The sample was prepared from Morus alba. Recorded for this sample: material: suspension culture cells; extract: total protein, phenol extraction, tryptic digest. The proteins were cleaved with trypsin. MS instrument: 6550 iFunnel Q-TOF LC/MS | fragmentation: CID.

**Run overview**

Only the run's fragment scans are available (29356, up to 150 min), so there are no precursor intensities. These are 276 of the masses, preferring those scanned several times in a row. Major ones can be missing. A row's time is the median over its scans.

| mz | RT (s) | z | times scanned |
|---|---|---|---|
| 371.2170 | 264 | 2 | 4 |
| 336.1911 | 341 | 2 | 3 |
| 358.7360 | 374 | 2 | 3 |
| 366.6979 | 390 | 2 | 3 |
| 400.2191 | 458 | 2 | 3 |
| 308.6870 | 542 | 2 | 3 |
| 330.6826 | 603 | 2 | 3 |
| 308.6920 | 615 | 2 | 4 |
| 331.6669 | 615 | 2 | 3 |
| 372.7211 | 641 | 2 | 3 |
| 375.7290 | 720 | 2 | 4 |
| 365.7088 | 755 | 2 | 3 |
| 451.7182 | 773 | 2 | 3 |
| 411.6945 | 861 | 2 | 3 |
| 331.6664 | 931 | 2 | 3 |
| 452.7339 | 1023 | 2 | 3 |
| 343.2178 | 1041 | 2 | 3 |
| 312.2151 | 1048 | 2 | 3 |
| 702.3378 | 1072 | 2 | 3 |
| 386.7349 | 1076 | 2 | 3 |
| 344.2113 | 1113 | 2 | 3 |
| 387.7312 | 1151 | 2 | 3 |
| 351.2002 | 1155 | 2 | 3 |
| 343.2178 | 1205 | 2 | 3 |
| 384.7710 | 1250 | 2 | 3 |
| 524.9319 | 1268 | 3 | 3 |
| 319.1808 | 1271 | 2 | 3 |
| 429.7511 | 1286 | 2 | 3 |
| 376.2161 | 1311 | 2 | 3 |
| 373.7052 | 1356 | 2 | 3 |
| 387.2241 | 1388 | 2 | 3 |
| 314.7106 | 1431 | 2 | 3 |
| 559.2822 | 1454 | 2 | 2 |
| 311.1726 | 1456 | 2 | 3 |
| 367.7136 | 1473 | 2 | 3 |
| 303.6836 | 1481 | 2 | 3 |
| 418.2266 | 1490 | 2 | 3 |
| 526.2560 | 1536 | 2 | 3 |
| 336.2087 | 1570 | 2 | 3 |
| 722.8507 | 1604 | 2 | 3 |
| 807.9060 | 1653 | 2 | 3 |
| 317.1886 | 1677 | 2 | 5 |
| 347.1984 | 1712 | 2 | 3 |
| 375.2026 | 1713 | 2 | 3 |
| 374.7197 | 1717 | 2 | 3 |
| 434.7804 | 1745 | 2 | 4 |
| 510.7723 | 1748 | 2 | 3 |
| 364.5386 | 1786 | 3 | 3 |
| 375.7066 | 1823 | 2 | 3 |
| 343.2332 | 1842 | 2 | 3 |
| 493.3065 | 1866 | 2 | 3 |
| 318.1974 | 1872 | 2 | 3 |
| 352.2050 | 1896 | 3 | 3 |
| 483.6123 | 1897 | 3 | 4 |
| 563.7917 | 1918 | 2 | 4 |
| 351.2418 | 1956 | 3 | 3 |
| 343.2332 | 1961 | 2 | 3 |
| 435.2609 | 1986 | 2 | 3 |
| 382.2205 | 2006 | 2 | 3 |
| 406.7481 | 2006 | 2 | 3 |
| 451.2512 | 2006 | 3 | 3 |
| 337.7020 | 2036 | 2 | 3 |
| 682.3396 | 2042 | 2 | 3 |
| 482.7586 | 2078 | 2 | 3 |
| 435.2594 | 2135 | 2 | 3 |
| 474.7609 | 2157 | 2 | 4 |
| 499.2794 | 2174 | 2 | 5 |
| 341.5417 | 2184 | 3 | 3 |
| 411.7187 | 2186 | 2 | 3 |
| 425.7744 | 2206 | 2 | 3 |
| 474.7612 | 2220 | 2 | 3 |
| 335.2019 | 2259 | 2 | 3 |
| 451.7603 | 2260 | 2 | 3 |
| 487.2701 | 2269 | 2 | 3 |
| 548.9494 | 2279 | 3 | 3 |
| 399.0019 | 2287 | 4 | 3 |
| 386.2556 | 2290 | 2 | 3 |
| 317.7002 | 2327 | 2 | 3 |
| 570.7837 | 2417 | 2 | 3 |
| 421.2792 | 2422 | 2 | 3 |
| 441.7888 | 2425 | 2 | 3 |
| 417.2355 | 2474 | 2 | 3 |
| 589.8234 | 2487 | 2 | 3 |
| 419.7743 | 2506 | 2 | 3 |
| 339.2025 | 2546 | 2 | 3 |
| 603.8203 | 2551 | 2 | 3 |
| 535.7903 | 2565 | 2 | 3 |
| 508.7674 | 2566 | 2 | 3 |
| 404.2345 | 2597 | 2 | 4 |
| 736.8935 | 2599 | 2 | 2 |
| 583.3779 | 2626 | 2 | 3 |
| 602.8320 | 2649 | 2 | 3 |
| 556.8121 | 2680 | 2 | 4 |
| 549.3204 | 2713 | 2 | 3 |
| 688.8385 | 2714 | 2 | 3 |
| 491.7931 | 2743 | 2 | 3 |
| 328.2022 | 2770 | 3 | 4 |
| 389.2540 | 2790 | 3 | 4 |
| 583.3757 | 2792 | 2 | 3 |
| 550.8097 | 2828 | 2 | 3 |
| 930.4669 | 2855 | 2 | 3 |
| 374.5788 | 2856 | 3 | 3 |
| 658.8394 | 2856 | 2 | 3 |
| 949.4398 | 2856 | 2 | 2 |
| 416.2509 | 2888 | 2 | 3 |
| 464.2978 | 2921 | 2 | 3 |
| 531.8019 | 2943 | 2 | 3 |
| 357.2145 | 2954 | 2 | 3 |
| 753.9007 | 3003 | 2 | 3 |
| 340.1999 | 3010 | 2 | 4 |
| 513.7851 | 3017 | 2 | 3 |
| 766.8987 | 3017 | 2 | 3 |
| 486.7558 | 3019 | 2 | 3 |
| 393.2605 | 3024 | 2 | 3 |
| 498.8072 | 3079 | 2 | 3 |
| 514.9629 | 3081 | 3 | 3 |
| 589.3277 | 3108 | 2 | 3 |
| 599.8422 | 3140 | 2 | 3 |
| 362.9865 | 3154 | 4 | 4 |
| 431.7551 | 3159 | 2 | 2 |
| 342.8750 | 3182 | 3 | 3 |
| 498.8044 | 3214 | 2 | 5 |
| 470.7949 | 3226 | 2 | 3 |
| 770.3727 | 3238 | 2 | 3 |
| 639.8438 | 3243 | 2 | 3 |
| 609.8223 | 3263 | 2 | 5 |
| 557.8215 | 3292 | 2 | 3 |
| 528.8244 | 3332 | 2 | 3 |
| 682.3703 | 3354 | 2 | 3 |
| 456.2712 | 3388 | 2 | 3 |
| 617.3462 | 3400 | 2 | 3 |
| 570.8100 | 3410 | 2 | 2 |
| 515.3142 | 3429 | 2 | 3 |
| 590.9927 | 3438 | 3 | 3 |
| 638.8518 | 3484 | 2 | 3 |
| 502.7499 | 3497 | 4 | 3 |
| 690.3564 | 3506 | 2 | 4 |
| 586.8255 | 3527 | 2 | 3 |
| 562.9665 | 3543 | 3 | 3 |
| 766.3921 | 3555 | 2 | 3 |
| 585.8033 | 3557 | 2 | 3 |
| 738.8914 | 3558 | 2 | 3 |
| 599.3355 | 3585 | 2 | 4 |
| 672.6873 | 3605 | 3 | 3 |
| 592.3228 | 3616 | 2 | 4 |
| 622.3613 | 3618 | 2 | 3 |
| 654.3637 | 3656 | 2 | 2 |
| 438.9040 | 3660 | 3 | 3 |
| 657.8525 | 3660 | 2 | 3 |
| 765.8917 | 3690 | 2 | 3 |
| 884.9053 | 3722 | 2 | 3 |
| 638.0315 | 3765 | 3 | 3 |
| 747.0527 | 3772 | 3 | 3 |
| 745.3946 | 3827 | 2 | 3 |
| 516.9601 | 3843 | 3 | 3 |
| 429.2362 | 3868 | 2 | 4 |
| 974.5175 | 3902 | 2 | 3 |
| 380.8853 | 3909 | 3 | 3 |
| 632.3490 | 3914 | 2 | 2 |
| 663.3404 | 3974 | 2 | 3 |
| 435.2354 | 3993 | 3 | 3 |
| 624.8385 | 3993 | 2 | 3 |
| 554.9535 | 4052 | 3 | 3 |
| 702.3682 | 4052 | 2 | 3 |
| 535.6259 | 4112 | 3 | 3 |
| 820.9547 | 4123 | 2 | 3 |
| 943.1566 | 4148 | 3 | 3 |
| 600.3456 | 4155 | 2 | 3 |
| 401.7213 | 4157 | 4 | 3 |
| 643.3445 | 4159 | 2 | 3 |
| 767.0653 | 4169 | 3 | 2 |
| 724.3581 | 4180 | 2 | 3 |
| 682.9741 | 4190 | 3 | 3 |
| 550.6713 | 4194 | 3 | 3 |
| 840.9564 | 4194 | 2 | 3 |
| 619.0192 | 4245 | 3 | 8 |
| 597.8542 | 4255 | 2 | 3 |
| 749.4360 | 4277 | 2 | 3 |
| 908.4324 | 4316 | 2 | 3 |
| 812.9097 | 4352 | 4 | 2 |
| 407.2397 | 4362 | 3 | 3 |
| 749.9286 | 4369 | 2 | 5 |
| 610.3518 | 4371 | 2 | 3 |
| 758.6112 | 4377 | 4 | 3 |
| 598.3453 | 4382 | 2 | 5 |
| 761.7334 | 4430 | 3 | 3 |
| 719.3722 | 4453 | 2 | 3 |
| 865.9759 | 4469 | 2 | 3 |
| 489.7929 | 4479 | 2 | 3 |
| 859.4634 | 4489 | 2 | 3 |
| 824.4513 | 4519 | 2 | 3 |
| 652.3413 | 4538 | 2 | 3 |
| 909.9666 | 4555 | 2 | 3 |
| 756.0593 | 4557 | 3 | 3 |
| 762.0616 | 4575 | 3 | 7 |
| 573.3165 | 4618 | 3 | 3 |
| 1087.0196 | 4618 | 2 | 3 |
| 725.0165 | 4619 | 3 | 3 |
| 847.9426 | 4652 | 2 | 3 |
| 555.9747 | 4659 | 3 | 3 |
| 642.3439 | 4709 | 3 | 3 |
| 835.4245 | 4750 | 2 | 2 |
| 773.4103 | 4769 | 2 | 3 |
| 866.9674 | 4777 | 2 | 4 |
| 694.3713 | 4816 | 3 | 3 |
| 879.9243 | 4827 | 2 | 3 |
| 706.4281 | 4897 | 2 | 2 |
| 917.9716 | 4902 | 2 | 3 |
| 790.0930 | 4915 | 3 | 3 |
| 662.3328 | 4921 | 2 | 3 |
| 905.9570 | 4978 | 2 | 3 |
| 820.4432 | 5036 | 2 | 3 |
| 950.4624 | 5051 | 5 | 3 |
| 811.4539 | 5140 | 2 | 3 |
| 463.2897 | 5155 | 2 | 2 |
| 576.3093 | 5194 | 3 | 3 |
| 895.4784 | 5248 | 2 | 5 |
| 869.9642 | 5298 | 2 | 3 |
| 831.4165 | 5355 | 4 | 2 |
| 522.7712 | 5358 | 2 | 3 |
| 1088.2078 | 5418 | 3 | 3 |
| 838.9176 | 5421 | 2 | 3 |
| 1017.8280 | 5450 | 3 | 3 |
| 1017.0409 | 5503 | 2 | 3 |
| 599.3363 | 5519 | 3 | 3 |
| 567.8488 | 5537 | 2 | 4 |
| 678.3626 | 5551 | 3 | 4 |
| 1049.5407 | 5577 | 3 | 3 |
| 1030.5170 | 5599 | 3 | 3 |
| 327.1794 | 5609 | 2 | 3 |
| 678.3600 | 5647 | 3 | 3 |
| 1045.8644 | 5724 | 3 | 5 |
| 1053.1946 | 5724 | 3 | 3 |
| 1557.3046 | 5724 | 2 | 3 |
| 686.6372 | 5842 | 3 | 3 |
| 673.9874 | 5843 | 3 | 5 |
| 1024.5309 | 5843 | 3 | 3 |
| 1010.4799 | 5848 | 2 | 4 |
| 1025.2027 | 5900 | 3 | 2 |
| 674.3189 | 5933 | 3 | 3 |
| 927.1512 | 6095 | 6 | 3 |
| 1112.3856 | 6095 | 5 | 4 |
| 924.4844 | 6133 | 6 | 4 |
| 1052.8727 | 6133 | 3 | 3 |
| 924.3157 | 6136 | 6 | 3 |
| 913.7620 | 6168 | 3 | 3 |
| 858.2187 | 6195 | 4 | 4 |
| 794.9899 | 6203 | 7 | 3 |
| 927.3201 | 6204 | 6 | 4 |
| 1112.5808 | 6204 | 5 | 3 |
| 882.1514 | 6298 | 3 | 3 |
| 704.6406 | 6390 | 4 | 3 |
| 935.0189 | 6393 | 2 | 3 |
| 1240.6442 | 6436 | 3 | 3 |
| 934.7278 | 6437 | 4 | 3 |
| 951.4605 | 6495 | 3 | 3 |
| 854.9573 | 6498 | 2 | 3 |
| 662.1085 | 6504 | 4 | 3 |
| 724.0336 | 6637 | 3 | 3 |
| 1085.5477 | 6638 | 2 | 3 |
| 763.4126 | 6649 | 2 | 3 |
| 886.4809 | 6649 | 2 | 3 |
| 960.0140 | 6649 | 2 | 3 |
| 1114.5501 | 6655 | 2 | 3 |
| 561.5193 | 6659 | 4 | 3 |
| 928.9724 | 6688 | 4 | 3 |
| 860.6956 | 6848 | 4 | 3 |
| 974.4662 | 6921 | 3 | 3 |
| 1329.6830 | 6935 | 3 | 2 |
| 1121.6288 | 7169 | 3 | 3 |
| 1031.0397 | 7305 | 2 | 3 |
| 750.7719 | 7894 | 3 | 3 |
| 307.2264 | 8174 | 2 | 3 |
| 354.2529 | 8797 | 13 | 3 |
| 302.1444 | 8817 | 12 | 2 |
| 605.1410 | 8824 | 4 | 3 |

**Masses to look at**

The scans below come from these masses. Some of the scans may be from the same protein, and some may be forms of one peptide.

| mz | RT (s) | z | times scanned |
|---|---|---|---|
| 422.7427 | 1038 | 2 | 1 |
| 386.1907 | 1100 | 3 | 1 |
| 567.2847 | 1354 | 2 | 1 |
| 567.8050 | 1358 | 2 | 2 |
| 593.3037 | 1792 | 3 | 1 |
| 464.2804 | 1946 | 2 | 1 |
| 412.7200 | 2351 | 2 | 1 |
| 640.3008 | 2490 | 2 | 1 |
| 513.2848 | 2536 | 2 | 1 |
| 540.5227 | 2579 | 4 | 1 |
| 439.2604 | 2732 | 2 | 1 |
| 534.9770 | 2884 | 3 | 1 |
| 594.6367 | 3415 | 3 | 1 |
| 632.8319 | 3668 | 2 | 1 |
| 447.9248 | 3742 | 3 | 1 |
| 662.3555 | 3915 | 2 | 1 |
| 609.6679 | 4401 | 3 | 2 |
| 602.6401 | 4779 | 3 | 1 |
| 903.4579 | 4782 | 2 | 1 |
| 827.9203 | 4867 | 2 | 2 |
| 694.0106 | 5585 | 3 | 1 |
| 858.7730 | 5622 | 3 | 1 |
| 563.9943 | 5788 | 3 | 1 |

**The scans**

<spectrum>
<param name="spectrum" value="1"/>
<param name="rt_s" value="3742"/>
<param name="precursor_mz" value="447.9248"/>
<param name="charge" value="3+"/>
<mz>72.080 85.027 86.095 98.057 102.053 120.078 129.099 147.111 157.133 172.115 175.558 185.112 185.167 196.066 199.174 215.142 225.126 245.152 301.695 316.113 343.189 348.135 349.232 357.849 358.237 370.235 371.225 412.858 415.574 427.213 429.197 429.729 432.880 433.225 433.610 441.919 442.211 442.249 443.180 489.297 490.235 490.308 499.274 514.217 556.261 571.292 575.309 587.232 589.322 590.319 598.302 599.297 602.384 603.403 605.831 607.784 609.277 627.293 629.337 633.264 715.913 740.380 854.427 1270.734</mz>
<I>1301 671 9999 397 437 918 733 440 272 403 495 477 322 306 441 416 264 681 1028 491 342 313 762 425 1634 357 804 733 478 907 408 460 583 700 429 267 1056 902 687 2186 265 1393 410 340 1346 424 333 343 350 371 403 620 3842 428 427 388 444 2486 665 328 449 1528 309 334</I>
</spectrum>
Candidates, best first:
#1 LPTDEALLTQIK: secure
Peak assignments:
- immonium L/I, 86.095
- y5, 602.384
- b6, 627.293
- y4, 489.297
- y6^2, 358.237
- b7, 740.380
- b5, 556.261
- y5^2, 301.695
- b4, 427.213
- prec-17^3, 442.249
- y3-17, 371.225
- y6-18^2, 349.232
- y4^2, 245.152
- a6, 599.297
- internal-DEA, 316.113
- b6-18, 609.277
- y1, 147.111
- immonium E, 102.053
- y11-18^2, 605.831
- internal-DEAL, 429.197
- prec-18^3, 441.919

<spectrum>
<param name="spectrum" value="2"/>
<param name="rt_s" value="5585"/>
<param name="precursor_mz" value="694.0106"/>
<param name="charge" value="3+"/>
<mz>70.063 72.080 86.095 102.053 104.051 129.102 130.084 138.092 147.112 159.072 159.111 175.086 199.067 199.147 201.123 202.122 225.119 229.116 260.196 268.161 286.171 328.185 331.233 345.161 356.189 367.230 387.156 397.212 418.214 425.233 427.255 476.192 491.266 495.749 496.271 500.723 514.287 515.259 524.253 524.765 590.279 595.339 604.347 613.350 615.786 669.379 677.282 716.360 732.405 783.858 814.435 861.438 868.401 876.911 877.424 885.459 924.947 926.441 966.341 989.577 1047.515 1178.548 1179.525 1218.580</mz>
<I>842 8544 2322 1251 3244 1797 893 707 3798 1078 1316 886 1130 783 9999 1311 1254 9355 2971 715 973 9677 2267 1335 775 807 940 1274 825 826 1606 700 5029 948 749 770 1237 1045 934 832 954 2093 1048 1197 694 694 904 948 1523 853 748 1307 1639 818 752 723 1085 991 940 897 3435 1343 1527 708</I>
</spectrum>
Candidates, best first:
#1 DLVVSVMSAMGEEQIC(cam)ALK: secure
Peak assignments:
- a2, 201.123
- b3, 328.185
- b2, 229.116
- immonium V, 72.080
- y4, 491.266
- y1, 147.112
- y9, 1047.515
- immonium M, 104.051
- y2, 260.196
- immonium L/I, 86.095
- y3, 331.233
- b6-18, 595.339
- y1-18, 129.102
- y16-17^2, 868.401
- b4, 427.255
- y6, 732.405
- y10, 1178.548
- y7, 861.438
- immonium E, 102.053
- b5, 514.287
- b6, 613.350
- y5, 604.347
- y9-18^2, 515.259
- y17^2, 926.441
- y8^2, 495.749
- y9^2, 524.253
- y1-17, 130.084
- y14^2, 783.858
- y16^2, 876.911
- b5-18, 496.271

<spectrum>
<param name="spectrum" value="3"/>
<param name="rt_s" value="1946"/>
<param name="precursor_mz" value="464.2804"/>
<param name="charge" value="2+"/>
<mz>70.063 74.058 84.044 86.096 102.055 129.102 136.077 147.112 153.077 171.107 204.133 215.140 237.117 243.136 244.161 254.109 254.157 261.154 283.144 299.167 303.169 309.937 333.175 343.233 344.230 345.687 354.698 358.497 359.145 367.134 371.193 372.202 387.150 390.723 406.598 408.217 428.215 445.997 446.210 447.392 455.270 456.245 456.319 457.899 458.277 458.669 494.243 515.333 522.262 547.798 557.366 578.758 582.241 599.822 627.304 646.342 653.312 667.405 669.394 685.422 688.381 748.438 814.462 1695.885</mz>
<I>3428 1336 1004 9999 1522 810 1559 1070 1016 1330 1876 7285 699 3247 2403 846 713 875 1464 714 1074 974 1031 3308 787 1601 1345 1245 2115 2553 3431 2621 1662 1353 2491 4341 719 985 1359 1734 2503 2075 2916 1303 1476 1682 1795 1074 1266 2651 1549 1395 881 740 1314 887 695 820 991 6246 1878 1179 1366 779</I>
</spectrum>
Candidates, best first:
#1 LEQTLPVK: secure
Peak assignments:
- immonium L/I, 86.096
- a2, 215.140
- y6, 685.422
- b3, 371.193
- immonium P, 70.063
- y3, 343.233
- b2, 243.136
- y4, 456.319
- prec-18^2, 455.270
- y5, 557.366
- immonium E, 102.055
- y7, 814.462
- y1, 147.112
- immonium E-18, 84.044
- y6-18, 667.405
- y1-18, 129.102

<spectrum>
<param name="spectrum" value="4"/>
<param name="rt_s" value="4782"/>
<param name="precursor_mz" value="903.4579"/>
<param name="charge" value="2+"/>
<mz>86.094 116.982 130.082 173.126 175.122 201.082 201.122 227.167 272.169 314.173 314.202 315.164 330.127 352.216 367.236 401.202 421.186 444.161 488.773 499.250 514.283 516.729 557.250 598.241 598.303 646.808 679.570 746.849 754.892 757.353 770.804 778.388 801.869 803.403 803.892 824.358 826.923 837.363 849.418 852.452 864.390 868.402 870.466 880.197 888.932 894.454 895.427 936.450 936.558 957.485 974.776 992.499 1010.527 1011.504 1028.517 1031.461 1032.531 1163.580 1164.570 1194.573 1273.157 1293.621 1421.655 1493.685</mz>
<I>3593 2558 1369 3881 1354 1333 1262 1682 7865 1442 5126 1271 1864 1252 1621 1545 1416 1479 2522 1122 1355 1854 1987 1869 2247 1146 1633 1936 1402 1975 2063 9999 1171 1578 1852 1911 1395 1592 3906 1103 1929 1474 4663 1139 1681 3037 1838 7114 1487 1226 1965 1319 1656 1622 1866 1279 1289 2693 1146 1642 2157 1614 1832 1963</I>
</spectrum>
Candidates, best first:
#1 SIIAEENLSAPFDFPR: secure
Peak assignments:
- y6, 778.388
- y2, 272.169
- y8, 936.450
- b3, 314.202
- b8, 870.466
- y7, 849.418
- a2, 173.126
- immonium L/I, 86.094
- prec-18^2, 894.454
- y10, 1163.580
- b7, 757.353
- y13^2, 746.849
- b10, 1028.517
- internal-AEE, 330.127
- y12, 1421.655
- b10-18, 1010.527
- b10-17, 1011.504
- b4-18, 367.236
- y14^2, 803.403
- b5, 514.283
- y1, 175.122
- y9-17, 1032.531
- internal-NLS, 315.164
- b2, 201.122
- b9, 957.485
- y11^2, 646.808
- b8-18, 852.452

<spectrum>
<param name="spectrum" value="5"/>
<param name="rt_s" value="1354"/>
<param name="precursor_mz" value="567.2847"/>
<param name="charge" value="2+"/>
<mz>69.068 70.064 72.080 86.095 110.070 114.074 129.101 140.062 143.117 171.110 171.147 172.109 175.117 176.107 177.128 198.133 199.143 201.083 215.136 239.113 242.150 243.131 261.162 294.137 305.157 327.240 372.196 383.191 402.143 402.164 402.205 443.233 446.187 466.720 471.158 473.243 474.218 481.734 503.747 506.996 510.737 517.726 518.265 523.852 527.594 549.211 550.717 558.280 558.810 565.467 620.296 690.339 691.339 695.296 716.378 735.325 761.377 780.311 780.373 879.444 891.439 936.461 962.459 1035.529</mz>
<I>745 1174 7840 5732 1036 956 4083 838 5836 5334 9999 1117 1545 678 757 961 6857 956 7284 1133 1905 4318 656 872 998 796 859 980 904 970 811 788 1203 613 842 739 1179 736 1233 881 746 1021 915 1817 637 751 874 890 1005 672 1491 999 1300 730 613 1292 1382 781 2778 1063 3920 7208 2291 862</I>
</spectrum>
Candidates, best first:
#1 IESAIDAESAK: probable
Peak assignments:
- a2, 215.136
- immonium L/I, 86.095
- b2, 243.131
- y1-18, 129.101
- y9, 891.439
- y6, 620.296
- b4-18, 383.191
- prec-18^2, 558.280
- y10^2, 510.737

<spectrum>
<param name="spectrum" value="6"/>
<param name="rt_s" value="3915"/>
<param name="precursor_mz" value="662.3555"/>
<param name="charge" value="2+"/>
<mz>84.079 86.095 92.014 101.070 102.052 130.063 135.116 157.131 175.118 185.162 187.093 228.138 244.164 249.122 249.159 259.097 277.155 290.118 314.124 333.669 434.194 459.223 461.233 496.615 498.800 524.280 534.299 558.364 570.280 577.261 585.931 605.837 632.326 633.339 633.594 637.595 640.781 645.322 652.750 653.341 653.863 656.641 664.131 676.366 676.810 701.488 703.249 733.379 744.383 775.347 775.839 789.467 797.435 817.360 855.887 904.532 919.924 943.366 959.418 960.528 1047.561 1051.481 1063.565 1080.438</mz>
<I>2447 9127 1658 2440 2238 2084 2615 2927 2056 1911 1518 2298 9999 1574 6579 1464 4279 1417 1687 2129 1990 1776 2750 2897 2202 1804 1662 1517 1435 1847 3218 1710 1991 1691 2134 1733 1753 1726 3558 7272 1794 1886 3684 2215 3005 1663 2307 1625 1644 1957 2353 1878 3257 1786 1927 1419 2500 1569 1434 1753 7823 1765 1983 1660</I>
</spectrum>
Candidates, best first:
#1 LYSGNLGMISLR: probable
Peak assignments:
- immonium L/I, 86.095
- y10, 1047.561
- prec-18^2, 653.341
- a2, 249.159
- b2, 277.155
- y1, 175.118
- y7, 789.467
- y10^2, 524.280
- y9, 960.528

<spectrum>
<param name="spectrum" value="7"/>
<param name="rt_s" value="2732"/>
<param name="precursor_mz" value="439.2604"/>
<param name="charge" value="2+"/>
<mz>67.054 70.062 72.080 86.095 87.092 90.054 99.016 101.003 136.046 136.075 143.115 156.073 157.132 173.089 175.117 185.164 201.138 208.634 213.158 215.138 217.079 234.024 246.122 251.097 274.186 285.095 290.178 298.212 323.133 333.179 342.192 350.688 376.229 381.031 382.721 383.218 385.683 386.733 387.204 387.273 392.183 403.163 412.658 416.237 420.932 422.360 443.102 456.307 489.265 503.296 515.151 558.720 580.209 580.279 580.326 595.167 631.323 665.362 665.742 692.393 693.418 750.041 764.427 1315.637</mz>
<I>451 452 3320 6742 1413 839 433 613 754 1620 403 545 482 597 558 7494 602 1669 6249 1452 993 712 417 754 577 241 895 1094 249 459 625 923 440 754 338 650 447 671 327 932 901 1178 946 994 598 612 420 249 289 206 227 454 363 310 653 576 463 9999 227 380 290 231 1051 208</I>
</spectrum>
Candidates, best first:
#1 LVYDIVR: probable
Peak assignments:
- y5, 665.362
- a2, 185.164
- immonium L/I, 86.095
- b2, 213.158
- immonium V, 72.080
- immonium Y, 136.075
- y6, 764.427
- y3, 387.273
- internal-YDI, 392.183
- y2, 274.186
- y1, 175.117
- y5^2, 333.179
- b3, 376.229
- y6^2, 382.721

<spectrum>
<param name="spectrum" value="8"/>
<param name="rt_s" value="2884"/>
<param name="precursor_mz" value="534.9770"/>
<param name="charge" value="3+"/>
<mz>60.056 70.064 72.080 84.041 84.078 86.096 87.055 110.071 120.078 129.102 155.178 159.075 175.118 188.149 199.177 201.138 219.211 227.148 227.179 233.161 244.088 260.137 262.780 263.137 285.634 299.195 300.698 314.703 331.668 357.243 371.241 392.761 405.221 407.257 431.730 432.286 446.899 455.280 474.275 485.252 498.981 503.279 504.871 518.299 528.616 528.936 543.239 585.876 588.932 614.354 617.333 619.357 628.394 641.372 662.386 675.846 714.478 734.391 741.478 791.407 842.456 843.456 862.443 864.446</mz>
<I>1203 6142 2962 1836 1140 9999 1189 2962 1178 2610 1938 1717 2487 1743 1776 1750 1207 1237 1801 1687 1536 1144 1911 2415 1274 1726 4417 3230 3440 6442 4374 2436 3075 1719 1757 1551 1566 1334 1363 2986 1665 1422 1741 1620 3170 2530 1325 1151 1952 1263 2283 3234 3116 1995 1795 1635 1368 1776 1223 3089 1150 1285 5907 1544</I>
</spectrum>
Candidates, best first:
#1 FRKPVIAGDTLVMR: secure
Peak assignments:
- immonium L/I, 86.096
- immonium P, 70.064
- y8, 862.443
- b6^2, 371.241
- y5, 619.357
- b5^2, 314.703
- b5, 628.394
- y7, 791.407
- y3, 405.221
- immonium V, 72.080
- y1, 175.118
- y12-18^2, 641.372
- y6, 734.391
- y8^2, 431.730
- b6, 741.478
- immonium F, 120.078

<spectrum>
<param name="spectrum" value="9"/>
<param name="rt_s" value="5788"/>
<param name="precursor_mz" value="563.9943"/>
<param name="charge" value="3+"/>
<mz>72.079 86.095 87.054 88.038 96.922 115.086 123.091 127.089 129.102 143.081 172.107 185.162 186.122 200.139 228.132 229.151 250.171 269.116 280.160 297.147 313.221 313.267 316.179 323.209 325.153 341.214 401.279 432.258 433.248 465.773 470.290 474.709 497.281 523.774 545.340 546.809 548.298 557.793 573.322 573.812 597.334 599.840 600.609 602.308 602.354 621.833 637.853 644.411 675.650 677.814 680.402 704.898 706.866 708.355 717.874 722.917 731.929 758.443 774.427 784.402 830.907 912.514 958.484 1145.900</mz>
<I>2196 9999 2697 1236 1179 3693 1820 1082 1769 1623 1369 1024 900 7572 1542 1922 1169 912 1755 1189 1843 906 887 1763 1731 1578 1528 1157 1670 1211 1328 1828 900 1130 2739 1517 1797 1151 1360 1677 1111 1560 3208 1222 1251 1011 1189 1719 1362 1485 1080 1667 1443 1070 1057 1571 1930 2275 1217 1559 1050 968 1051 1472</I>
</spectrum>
Candidates, best first:
#1 NLLSVAYK(carb)NVIGSLR: probable
Peak assignments:
- immonium L/I, 86.095
- a2, 200.139
- y5, 545.340
- a1, 87.054
- y7, 758.443
- immonium V, 72.079
- y13^2, 731.929
- a3, 313.221
- b3-18, 323.209
- y6, 644.411
- y10-17^2, 573.812
- b3, 341.214
- y13-18^2, 722.917
- b2, 228.132
- y9^2, 546.809
- b10^2, 573.322
- y4, 432.258
- y8-17, 912.514

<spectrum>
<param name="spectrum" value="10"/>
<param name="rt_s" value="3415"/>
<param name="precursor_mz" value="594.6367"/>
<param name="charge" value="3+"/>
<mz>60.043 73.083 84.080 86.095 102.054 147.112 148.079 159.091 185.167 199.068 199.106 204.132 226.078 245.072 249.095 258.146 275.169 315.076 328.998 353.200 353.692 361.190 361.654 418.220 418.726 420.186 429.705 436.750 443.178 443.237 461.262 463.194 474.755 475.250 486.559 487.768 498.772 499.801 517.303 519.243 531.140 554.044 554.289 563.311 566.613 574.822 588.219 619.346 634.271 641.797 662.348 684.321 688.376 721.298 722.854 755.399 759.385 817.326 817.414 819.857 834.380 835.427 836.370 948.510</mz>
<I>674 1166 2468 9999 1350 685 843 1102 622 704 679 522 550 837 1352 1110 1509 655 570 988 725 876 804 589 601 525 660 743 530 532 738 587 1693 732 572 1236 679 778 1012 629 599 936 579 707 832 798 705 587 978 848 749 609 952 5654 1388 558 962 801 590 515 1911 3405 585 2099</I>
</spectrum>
Candidates, best first:
#1 LSHPALSELLSDEDQK: secure
Peak assignments:
- immonium L/I, 86.095
- y6, 721.298
- b8, 835.427
- immonium K-17, 84.080
- b9, 948.510
- y7, 834.380
- b9^2, 474.755
- y2, 275.169
- y13^2, 722.854
- immonium E, 102.054
- y2-17, 258.146
- y5, 634.271
- b7-18, 688.376
- b11^2, 574.822
- b7^2, 353.692
- y1, 147.112
- immonium S, 60.043
- y4, 519.243
- b8^2 iso1, 418.726
- b8-18, 817.414
- b8^2, 418.220
- b6, 619.346

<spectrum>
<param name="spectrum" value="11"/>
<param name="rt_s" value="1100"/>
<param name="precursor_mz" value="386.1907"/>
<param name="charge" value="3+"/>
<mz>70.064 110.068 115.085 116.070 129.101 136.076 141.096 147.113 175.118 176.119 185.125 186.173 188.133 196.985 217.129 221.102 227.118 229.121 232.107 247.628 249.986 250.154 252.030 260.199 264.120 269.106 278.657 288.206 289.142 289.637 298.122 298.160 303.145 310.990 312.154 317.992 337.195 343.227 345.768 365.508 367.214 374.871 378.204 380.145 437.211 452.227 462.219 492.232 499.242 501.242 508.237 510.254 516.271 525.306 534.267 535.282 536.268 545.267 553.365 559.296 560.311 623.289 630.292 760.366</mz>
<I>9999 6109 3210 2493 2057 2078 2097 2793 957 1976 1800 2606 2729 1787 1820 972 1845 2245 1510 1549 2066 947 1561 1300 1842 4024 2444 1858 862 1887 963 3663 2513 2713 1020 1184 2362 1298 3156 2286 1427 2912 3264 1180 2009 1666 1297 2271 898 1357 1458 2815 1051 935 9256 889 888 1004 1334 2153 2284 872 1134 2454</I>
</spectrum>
Candidates, best first:
#1 HMKPEPFDR: secure
Peak assignments:
- immonium P, 70.064
- y4, 534.267
- b2, 269.106
- y8^2, 510.254
- b5-18^2, 303.145
- y6, 760.366
- y3, 437.211
- b4^2, 247.628
- y8-18^2, 501.242
- b5^2, 312.154
- y1, 175.118
- b5, 623.289

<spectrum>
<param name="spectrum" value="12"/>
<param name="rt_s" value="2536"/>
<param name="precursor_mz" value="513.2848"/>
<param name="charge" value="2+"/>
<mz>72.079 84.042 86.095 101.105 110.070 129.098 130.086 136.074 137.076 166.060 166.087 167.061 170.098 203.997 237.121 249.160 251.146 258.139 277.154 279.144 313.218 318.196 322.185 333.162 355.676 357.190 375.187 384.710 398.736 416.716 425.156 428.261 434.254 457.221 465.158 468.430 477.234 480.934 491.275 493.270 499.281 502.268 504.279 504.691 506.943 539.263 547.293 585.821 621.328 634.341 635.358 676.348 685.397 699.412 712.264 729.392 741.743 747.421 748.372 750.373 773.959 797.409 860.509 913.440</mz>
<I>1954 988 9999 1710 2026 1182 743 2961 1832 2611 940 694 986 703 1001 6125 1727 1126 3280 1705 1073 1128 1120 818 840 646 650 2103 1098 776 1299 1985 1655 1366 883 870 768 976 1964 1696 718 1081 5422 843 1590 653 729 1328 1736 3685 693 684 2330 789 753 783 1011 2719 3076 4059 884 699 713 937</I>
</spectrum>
Candidates, best first:
#1 (fo)-HILTSIGEK: probable
Peak assignments:
- immonium L/I, 86.095
- prec-18^2, 504.279
- y6, 634.341
- y7, 747.421
- b1, 166.060
- immonium H, 110.070
- a2, 251.146
- b2, 279.144
- b4, 493.270
- y1-17, 130.086
- y8, 860.509
- b1 iso1, 167.061

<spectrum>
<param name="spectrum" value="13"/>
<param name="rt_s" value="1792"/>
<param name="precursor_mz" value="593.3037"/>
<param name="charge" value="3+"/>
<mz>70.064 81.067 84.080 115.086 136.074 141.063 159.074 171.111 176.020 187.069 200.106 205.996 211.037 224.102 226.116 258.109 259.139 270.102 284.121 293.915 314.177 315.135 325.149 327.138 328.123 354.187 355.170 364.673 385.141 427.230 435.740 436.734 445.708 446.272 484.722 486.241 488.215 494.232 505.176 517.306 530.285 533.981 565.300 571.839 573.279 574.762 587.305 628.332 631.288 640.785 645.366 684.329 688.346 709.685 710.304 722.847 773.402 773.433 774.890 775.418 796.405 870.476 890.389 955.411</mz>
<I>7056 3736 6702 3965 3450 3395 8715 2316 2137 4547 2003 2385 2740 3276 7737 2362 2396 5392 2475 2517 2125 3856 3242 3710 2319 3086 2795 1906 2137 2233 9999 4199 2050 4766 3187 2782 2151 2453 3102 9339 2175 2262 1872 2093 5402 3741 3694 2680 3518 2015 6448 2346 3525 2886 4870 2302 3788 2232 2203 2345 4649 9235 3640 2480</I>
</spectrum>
Candidates, best first:
#1 ADAGASK(carb)TYPQQAGTIR: uncertain
Peak assignments:
- y8^2, 435.740
- y5, 517.306
- y8, 870.476
- a2, 159.074
- internal-PQ, 226.116
- immonium P, 70.064
- y6, 645.366
- y4, 446.272
- y15^2, 796.405
- b2, 187.069
- b4, 315.135
- prec-18^3, 587.305
- b9-18, 890.389
- y12-17^2, 688.346
- b12^2, 631.288
- immonium Y, 136.074
- y6-17, 628.332
- b10-18^2, 494.232
- internal-SK(carb), 259.139
- b3, 258.109
- y8-17^2, 427.230
- y7, 773.433
- y6-18^2, 314.177
- b9-18^2, 445.708

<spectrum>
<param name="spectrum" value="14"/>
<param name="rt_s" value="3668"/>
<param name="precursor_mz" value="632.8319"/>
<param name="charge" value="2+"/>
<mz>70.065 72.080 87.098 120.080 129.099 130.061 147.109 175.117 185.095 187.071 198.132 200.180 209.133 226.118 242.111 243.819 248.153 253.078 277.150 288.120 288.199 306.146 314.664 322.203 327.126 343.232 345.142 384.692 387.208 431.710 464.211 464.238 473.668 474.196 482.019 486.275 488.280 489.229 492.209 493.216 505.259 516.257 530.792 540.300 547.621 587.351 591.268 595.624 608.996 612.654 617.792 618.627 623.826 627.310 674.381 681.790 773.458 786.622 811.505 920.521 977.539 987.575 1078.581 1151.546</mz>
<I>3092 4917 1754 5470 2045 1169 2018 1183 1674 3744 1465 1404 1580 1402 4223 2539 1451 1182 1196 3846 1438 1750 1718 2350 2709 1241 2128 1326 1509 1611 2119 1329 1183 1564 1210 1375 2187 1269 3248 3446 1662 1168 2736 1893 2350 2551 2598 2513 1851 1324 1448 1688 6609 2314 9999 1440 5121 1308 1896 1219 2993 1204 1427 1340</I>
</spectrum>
Candidates, best first:
#1 DATGFVSVAELR: secure
Peak assignments:
- y6, 674.381
- prec-18^2, 623.826
- immonium F, 120.080
- y7, 773.458
- immonium V, 72.080
- b3, 288.120
- b2, 187.071
- b5, 492.209
- y9, 977.539
- y10-18^2, 530.792
- b4-18, 327.126
- b6, 591.268
- y5, 587.351
- y4, 488.280
- b4, 345.142
- a5, 464.211
- internal-TGF, 306.146
- b5-18, 474.196
- y2, 288.199
- y10, 1078.581
- y8, 920.521
- y1, 175.117

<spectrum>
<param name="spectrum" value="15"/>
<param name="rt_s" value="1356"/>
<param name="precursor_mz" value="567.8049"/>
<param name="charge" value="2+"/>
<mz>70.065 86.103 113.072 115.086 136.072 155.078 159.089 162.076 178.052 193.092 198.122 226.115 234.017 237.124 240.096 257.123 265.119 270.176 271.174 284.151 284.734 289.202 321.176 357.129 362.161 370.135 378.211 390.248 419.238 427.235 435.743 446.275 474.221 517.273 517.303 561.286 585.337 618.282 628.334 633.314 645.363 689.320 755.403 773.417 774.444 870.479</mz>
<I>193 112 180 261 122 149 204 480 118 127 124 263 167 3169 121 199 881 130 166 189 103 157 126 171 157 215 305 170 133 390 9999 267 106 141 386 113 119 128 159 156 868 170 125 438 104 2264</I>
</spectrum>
Candidates, best first:
#1 TYPQQAGTIR: probable
Peak assignments:
- y8^2, 435.743
- a2, 237.124
- y8, 870.479
- b2, 265.119
- y6, 645.363
- y7, 773.417
- y8-17^2, 427.235
- y5, 517.303
- y7-18^2, 378.211
- y4, 446.275
- internal-QQ, 257.123
- immonium P, 70.065
- b6, 689.320
- y2-17, 271.174
- y6-17, 628.334
- y9^2, 517.273
- b5, 618.282
- y7-18, 755.403

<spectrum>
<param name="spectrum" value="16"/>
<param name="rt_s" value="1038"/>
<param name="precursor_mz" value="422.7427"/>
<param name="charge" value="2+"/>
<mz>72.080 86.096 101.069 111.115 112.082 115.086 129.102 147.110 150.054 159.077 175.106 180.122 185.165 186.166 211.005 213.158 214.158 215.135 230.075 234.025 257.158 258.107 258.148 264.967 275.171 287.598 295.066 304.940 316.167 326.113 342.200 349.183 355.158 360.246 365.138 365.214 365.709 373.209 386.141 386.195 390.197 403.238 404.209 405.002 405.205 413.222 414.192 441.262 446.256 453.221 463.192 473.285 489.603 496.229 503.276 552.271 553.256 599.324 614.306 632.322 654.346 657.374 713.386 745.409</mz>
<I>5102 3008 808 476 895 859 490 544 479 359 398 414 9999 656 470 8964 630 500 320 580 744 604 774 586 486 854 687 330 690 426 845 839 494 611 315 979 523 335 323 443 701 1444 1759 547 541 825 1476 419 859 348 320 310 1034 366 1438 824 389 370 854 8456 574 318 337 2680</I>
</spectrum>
Candidates, best first:
#1 VLEVEQK: secure
Peak assignments:
- a2, 185.165
- b2, 213.158
- y5, 632.322
- immonium V, 72.080
- immonium L/I, 86.096
- y6, 745.409
- y3, 404.209
- y4, 503.276
- y5-18, 614.306
- b3, 342.200
- immonium Q, 101.069
- y2-17, 258.148
- y2-18, 257.158
- internal-EQ, 258.107
- y1, 147.110
- y1-18, 129.102
- y2, 275.171
- y3-18, 386.195
- b4, 441.262
- y6^2, 373.209

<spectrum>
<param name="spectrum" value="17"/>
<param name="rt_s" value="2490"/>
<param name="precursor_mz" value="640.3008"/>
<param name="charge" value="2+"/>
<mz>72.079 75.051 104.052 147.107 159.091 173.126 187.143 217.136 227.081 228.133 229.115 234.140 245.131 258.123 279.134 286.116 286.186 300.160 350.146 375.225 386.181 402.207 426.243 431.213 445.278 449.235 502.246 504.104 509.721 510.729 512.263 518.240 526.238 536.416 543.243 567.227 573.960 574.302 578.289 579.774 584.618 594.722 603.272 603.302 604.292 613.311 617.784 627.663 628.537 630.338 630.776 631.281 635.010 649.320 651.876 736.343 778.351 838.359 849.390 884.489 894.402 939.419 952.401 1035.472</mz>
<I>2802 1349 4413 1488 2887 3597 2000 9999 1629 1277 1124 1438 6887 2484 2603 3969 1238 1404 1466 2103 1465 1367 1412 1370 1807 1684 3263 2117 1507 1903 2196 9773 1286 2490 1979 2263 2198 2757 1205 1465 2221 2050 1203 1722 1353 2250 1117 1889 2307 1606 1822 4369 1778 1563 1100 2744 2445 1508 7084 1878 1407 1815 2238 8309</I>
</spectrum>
Candidates, best first:
#1 MLWAEAEGTGSK: secure
Peak assignments:
- a2, 217.136
- y10^2, 518.240
- y10, 1035.472
- y9, 849.390
- b2, 245.131
- immonium M, 104.052
- b5, 631.281
- b4, 502.246
- immonium W, 159.091
- internal-WA, 258.123
- y8, 778.351
- y5, 449.235
- y7, 649.320
- y10-17^2, 509.721
- y2, 234.140
- b3, 431.213
- y6, 578.289

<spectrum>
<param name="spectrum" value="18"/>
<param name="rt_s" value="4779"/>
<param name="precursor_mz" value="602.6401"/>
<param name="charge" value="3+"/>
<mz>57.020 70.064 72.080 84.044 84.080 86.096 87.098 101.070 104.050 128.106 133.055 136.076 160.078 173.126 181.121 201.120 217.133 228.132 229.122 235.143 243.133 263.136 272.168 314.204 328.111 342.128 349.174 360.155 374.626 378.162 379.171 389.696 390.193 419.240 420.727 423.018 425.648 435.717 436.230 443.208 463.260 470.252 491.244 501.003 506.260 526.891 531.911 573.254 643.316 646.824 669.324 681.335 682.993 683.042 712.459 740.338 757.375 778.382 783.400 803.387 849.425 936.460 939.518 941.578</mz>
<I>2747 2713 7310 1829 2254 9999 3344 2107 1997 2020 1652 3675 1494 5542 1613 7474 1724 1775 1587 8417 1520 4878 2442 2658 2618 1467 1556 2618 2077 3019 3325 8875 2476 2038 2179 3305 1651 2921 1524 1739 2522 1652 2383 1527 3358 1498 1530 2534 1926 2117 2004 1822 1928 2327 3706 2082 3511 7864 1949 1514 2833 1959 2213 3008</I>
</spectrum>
The same neutral mass as scan 4, in a different charge state and at about the same time. Shared peaks include scan 4's b2, b3, y2, y6, y7, y8 and y14^2.
Candidates, best first:
#1 SIIAEENLSAPFDFPR: secure
Peak assignments:
- immonium L/I, 86.096
- y6^2, 389.696
- y6, 778.382
- b2, 201.120
- a2, 173.126
- b7, 757.375
- y7, 849.425
- immonium P, 70.064
- b3, 314.204
- internal-PFD, 360.155
- y2, 272.168
- y11^2, 646.824
- b7-17, 740.338
- y3, 419.240
- y8, 936.460
- immonium E-18, 84.044
- y5, 681.335
- y14^2, 803.387

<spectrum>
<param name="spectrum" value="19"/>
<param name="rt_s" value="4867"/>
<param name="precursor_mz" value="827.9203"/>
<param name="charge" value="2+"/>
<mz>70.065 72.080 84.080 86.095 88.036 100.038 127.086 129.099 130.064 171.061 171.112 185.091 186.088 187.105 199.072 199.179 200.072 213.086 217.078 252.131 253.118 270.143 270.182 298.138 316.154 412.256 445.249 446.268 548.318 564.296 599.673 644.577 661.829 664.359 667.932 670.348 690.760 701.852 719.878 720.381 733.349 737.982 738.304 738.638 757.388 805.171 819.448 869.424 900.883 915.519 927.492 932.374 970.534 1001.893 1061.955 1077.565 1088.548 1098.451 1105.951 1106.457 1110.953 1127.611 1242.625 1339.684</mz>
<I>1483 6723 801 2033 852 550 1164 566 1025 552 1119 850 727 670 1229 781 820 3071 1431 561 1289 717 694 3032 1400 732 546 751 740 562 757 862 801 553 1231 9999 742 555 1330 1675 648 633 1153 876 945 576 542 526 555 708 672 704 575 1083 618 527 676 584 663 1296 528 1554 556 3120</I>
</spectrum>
Candidates, best first:
#1 ESVPDPDNLELWLK: probable
Peak assignments:
- y11^2, 670.348
- immonium V, 72.080
- y11, 1339.684
- internal-PD, 213.086
- b3-18, 298.138
- immonium L/I, 86.095
- y12^2 iso1, 720.381
- y9, 1127.611
- immonium P, 70.065
- b2, 217.078
- b3, 316.154
- y12^2, 719.878
- b2-18, 199.072
- internal-PD-28, 185.091
- immonium K-17, 84.080
- y11-17^2, 661.829
- y3, 446.268
- y7, 915.519
- internal-SV, 187.105
- y9^2, 564.296
- y10, 1242.625

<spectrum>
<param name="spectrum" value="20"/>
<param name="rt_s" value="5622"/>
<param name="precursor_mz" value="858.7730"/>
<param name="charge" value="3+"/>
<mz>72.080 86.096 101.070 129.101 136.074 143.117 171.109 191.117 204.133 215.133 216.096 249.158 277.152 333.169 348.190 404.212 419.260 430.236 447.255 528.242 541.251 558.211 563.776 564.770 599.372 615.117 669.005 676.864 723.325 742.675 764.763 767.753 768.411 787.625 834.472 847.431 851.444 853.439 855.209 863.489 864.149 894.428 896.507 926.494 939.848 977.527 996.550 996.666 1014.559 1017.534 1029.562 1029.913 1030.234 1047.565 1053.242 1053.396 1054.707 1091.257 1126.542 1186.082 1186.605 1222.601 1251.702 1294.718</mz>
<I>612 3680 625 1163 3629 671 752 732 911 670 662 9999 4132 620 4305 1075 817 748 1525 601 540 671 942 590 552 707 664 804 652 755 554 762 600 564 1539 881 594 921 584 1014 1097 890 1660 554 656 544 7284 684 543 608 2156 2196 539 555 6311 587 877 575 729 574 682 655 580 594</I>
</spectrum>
Candidates, best first:
#1 DDLRLPTDEALLSQIK(carb)DGFAEGK: outside chance
Peak assignments:
- immonium L/I, 86.096
- y1-18, 129.101
- y4, 404.212
- b10^2, 563.776
- y2, 204.133
- y8, 894.428
- b12^2, 676.864
- b10, 1126.542
- y11, 1222.601
- y7, 723.325
- immonium Q, 101.070
- b21^2, 1186.082
- b16^2, 926.494

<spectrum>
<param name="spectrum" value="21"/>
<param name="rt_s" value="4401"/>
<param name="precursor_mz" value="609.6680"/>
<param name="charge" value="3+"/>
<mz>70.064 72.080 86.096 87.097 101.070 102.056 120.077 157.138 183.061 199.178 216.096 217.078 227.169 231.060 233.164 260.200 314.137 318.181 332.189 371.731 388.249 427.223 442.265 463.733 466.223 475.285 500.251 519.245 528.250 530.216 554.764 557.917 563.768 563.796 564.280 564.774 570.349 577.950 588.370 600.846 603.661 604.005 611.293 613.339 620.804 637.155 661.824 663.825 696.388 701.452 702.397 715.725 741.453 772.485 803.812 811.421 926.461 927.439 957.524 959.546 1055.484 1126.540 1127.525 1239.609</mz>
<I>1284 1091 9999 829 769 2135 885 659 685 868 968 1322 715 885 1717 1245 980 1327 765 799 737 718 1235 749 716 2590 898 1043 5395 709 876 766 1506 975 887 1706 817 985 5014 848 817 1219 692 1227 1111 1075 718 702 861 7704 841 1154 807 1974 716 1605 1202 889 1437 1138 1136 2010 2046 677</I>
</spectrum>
Candidates, best first:
#1 DDLRLPTDEALLSQIK: secure
Peak assignments:
- immonium L/I, 86.096
- y6, 701.452
- b9^2, 528.250
- y5, 588.370
- y4, 475.285
- immonium E, 102.056
- b10, 1126.540
- y7, 772.485
- b7, 811.421
- b10^2, 563.768
- immonium P, 70.064
- y2, 260.200
- y8-18^2, 442.265
- b5, 613.339
- b8, 926.461
- b9, 1055.484
- b9-18^2, 519.245
- internal-SQ, 216.096
- b4, 500.251
- b2, 231.060
- b10-18^2, 554.764
- prec-18^3, 603.661
- immonium Q, 101.070
- b8^2, 463.733
- y3, 388.249
- b11, 1239.609

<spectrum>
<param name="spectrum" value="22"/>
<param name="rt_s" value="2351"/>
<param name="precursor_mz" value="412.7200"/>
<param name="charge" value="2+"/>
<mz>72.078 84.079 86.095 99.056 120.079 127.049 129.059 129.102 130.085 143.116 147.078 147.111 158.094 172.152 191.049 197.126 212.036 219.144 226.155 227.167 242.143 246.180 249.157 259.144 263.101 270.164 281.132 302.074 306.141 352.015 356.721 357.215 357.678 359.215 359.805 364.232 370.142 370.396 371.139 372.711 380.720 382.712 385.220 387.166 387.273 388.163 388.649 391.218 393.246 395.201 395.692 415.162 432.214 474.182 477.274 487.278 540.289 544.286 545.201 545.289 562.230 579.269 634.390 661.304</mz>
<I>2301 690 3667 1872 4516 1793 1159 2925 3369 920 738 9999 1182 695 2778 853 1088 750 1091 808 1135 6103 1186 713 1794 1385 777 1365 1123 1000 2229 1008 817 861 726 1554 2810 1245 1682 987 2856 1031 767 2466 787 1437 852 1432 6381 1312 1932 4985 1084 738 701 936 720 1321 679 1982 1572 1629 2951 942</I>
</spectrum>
Candidates, best first:
#1 M(ox)GNLFVK: probable
Peak assignments:
- y1, 147.111
- y3, 393.246
- y2, 246.180
- b4-17, 415.162
- immonium F, 120.079
- immonium L/I, 86.095
- y1-17, 130.085
- y1-18, 129.102
- prec-64^2, 380.720
- immonium V, 72.078
- b5, 579.269
- b5-17, 562.230
- b6-17, 661.304

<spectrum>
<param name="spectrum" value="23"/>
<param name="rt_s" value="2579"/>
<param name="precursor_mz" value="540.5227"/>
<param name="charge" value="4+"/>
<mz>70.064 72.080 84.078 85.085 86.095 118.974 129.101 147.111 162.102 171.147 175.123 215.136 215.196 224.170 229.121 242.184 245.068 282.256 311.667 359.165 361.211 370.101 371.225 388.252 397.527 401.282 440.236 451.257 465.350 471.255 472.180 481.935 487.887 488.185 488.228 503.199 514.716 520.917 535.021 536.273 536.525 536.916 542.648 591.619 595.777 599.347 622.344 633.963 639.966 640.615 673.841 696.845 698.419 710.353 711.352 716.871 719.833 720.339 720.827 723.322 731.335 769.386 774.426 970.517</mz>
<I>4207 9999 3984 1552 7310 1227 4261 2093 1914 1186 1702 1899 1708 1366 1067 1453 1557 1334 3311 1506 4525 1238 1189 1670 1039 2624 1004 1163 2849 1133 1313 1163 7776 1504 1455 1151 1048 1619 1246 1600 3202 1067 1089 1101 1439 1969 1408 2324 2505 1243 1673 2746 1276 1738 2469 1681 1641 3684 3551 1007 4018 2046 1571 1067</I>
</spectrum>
Candidates, best first:
#1 KLEDIVPSSHNCDVPHVNR: favoured
Peak assignments:
- immonium V, 72.080
- y13^3, 487.887
- immonium L/I, 86.095
- y6^2, 361.211
- immonium P, 70.064
- y13^2, 731.335
- prec-17^4 iso1, 536.525
- y17^3, 639.966
- b5, 599.347
- b13^2, 719.833
- y14^3, 520.917
- prec-17^4, 536.273
- b2, 242.184
- y10^2, 595.777
- y5, 622.344
- b6, 698.419
- b3, 371.225
- y10^3, 397.527

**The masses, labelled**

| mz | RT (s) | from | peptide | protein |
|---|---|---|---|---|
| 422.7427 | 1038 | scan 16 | VLEVEQK | Protein SET (W9RA90) |
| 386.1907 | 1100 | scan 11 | HMKPEPFDR | Putative calcium-binding protein CML13 (W9RYP5) |
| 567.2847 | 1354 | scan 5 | IESAIDAESAK | CobW C-terminal domain-containing protein (W9R3X1) |
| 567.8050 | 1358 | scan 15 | TYPQQAGTIR | Eukaryotic translation initiation factor 5A (W9S3D3) |
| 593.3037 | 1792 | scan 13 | ADAGASK(carb)TYPQQAGTIR (uncertain) | Eukaryotic translation initiation factor 5A (W9S3D3), if the peptide is right |
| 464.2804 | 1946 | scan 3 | LEQTLPVK | SART-1 family protein DOT2 (W9RQZ6) |
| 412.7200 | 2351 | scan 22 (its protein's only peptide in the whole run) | M(ox)GNLFVK | Vacuolar protein sorting-associated protein 20-1-like protein (W9SI72) (rests on one peptide) |
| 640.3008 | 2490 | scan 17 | MLWAEAEGTGSK | Trihelix transcription factor GT-3b (W9RYU5) |
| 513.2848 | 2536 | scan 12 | (fo)-HILTSIGEK | Putative calcium-binding protein CML13 (W9RYP5) |
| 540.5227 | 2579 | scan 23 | KLEDIVPSSHNCDVPHVNR (uncertain) | Eukaryotic translation initiation factor 5A (W9S3D3), if the peptide is right |
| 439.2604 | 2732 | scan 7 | LVYDIVR | alanine--glyoxylate transaminase (W9RBE3) |
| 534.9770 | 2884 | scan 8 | FRKPVIAGDTLVMR | 3-hydroxyacyl-[acyl-carrier-protein] dehydratase (W9QTJ4) |
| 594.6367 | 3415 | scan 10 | LSHPALSELLSDEDQK | Protein SET (W9RA90) |
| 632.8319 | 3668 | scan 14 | DATGFVSVAELR | Putative calcium-binding protein CML13 (W9RYP5) |
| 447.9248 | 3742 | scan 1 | LPTDEALLTQIK | a variant or close relative of Eukaryotic translation initiation factor 5A (W9S3D3) |
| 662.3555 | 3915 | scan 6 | LYSGNLGMISLR | alanine--glyoxylate transaminase (W9RBE3) |
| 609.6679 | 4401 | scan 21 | DDLRLPTDEALLSQIK | Eukaryotic translation initiation factor 5A (W9S3D3) |
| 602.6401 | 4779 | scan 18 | SIIAEENLSAPFDFPR | a variant or close relative of Putative calcium-binding protein CML13 (W9RYP5) |
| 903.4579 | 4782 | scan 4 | SIIAEENLSAPFDFPR | a variant or close relative of Putative calcium-binding protein CML13 (W9RYP5) |
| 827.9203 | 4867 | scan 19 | ESVPDPDNLELWLK | Acylpyruvase FAHD1 (W9SF71) |
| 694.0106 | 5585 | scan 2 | DLVVSVMSAMGEEQIC(cam)ALK | Eukaryotic translation initiation factor 5A (W9S3D3) |
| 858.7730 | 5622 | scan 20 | DDLRLPTDEALLSQIK(carb)DGFAEGK (only a guess) | Eukaryotic translation initiation factor 5A (W9S3D3), if the peptide is right |
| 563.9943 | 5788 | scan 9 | NLLSVAYK(carb)NVIGSLR | 14-3-3e protein (A0A0G2SJA8) |

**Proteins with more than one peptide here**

- Scans 1, 2, 15 and 21: 4 peptides of Eukaryotic translation initiation factor 5A (L484_013212, W9S3D3, Morus notabilis) or of its close relatives. Scans 13, 20 and 23 may belong here too.
- Scans 4, 11, 12, 14 and 18: 4 peptides of Putative calcium-binding protein CML13 (L484_023229, W9RYP5, Morus notabilis) or of its close relatives.
- Scans 6 and 7: 2 peptides of alanine--glyoxylate transaminase (L484_020105, W9RBE3, Morus notabilis). These scans cover residues 185-196 and 284-290 of its 485 residues.
- Scans 10 and 16: 2 peptides of Protein SET (L484_015928, W9RA90, Morus notabilis). These scans cover residues 52-58 and 86-101 of its 194 residues.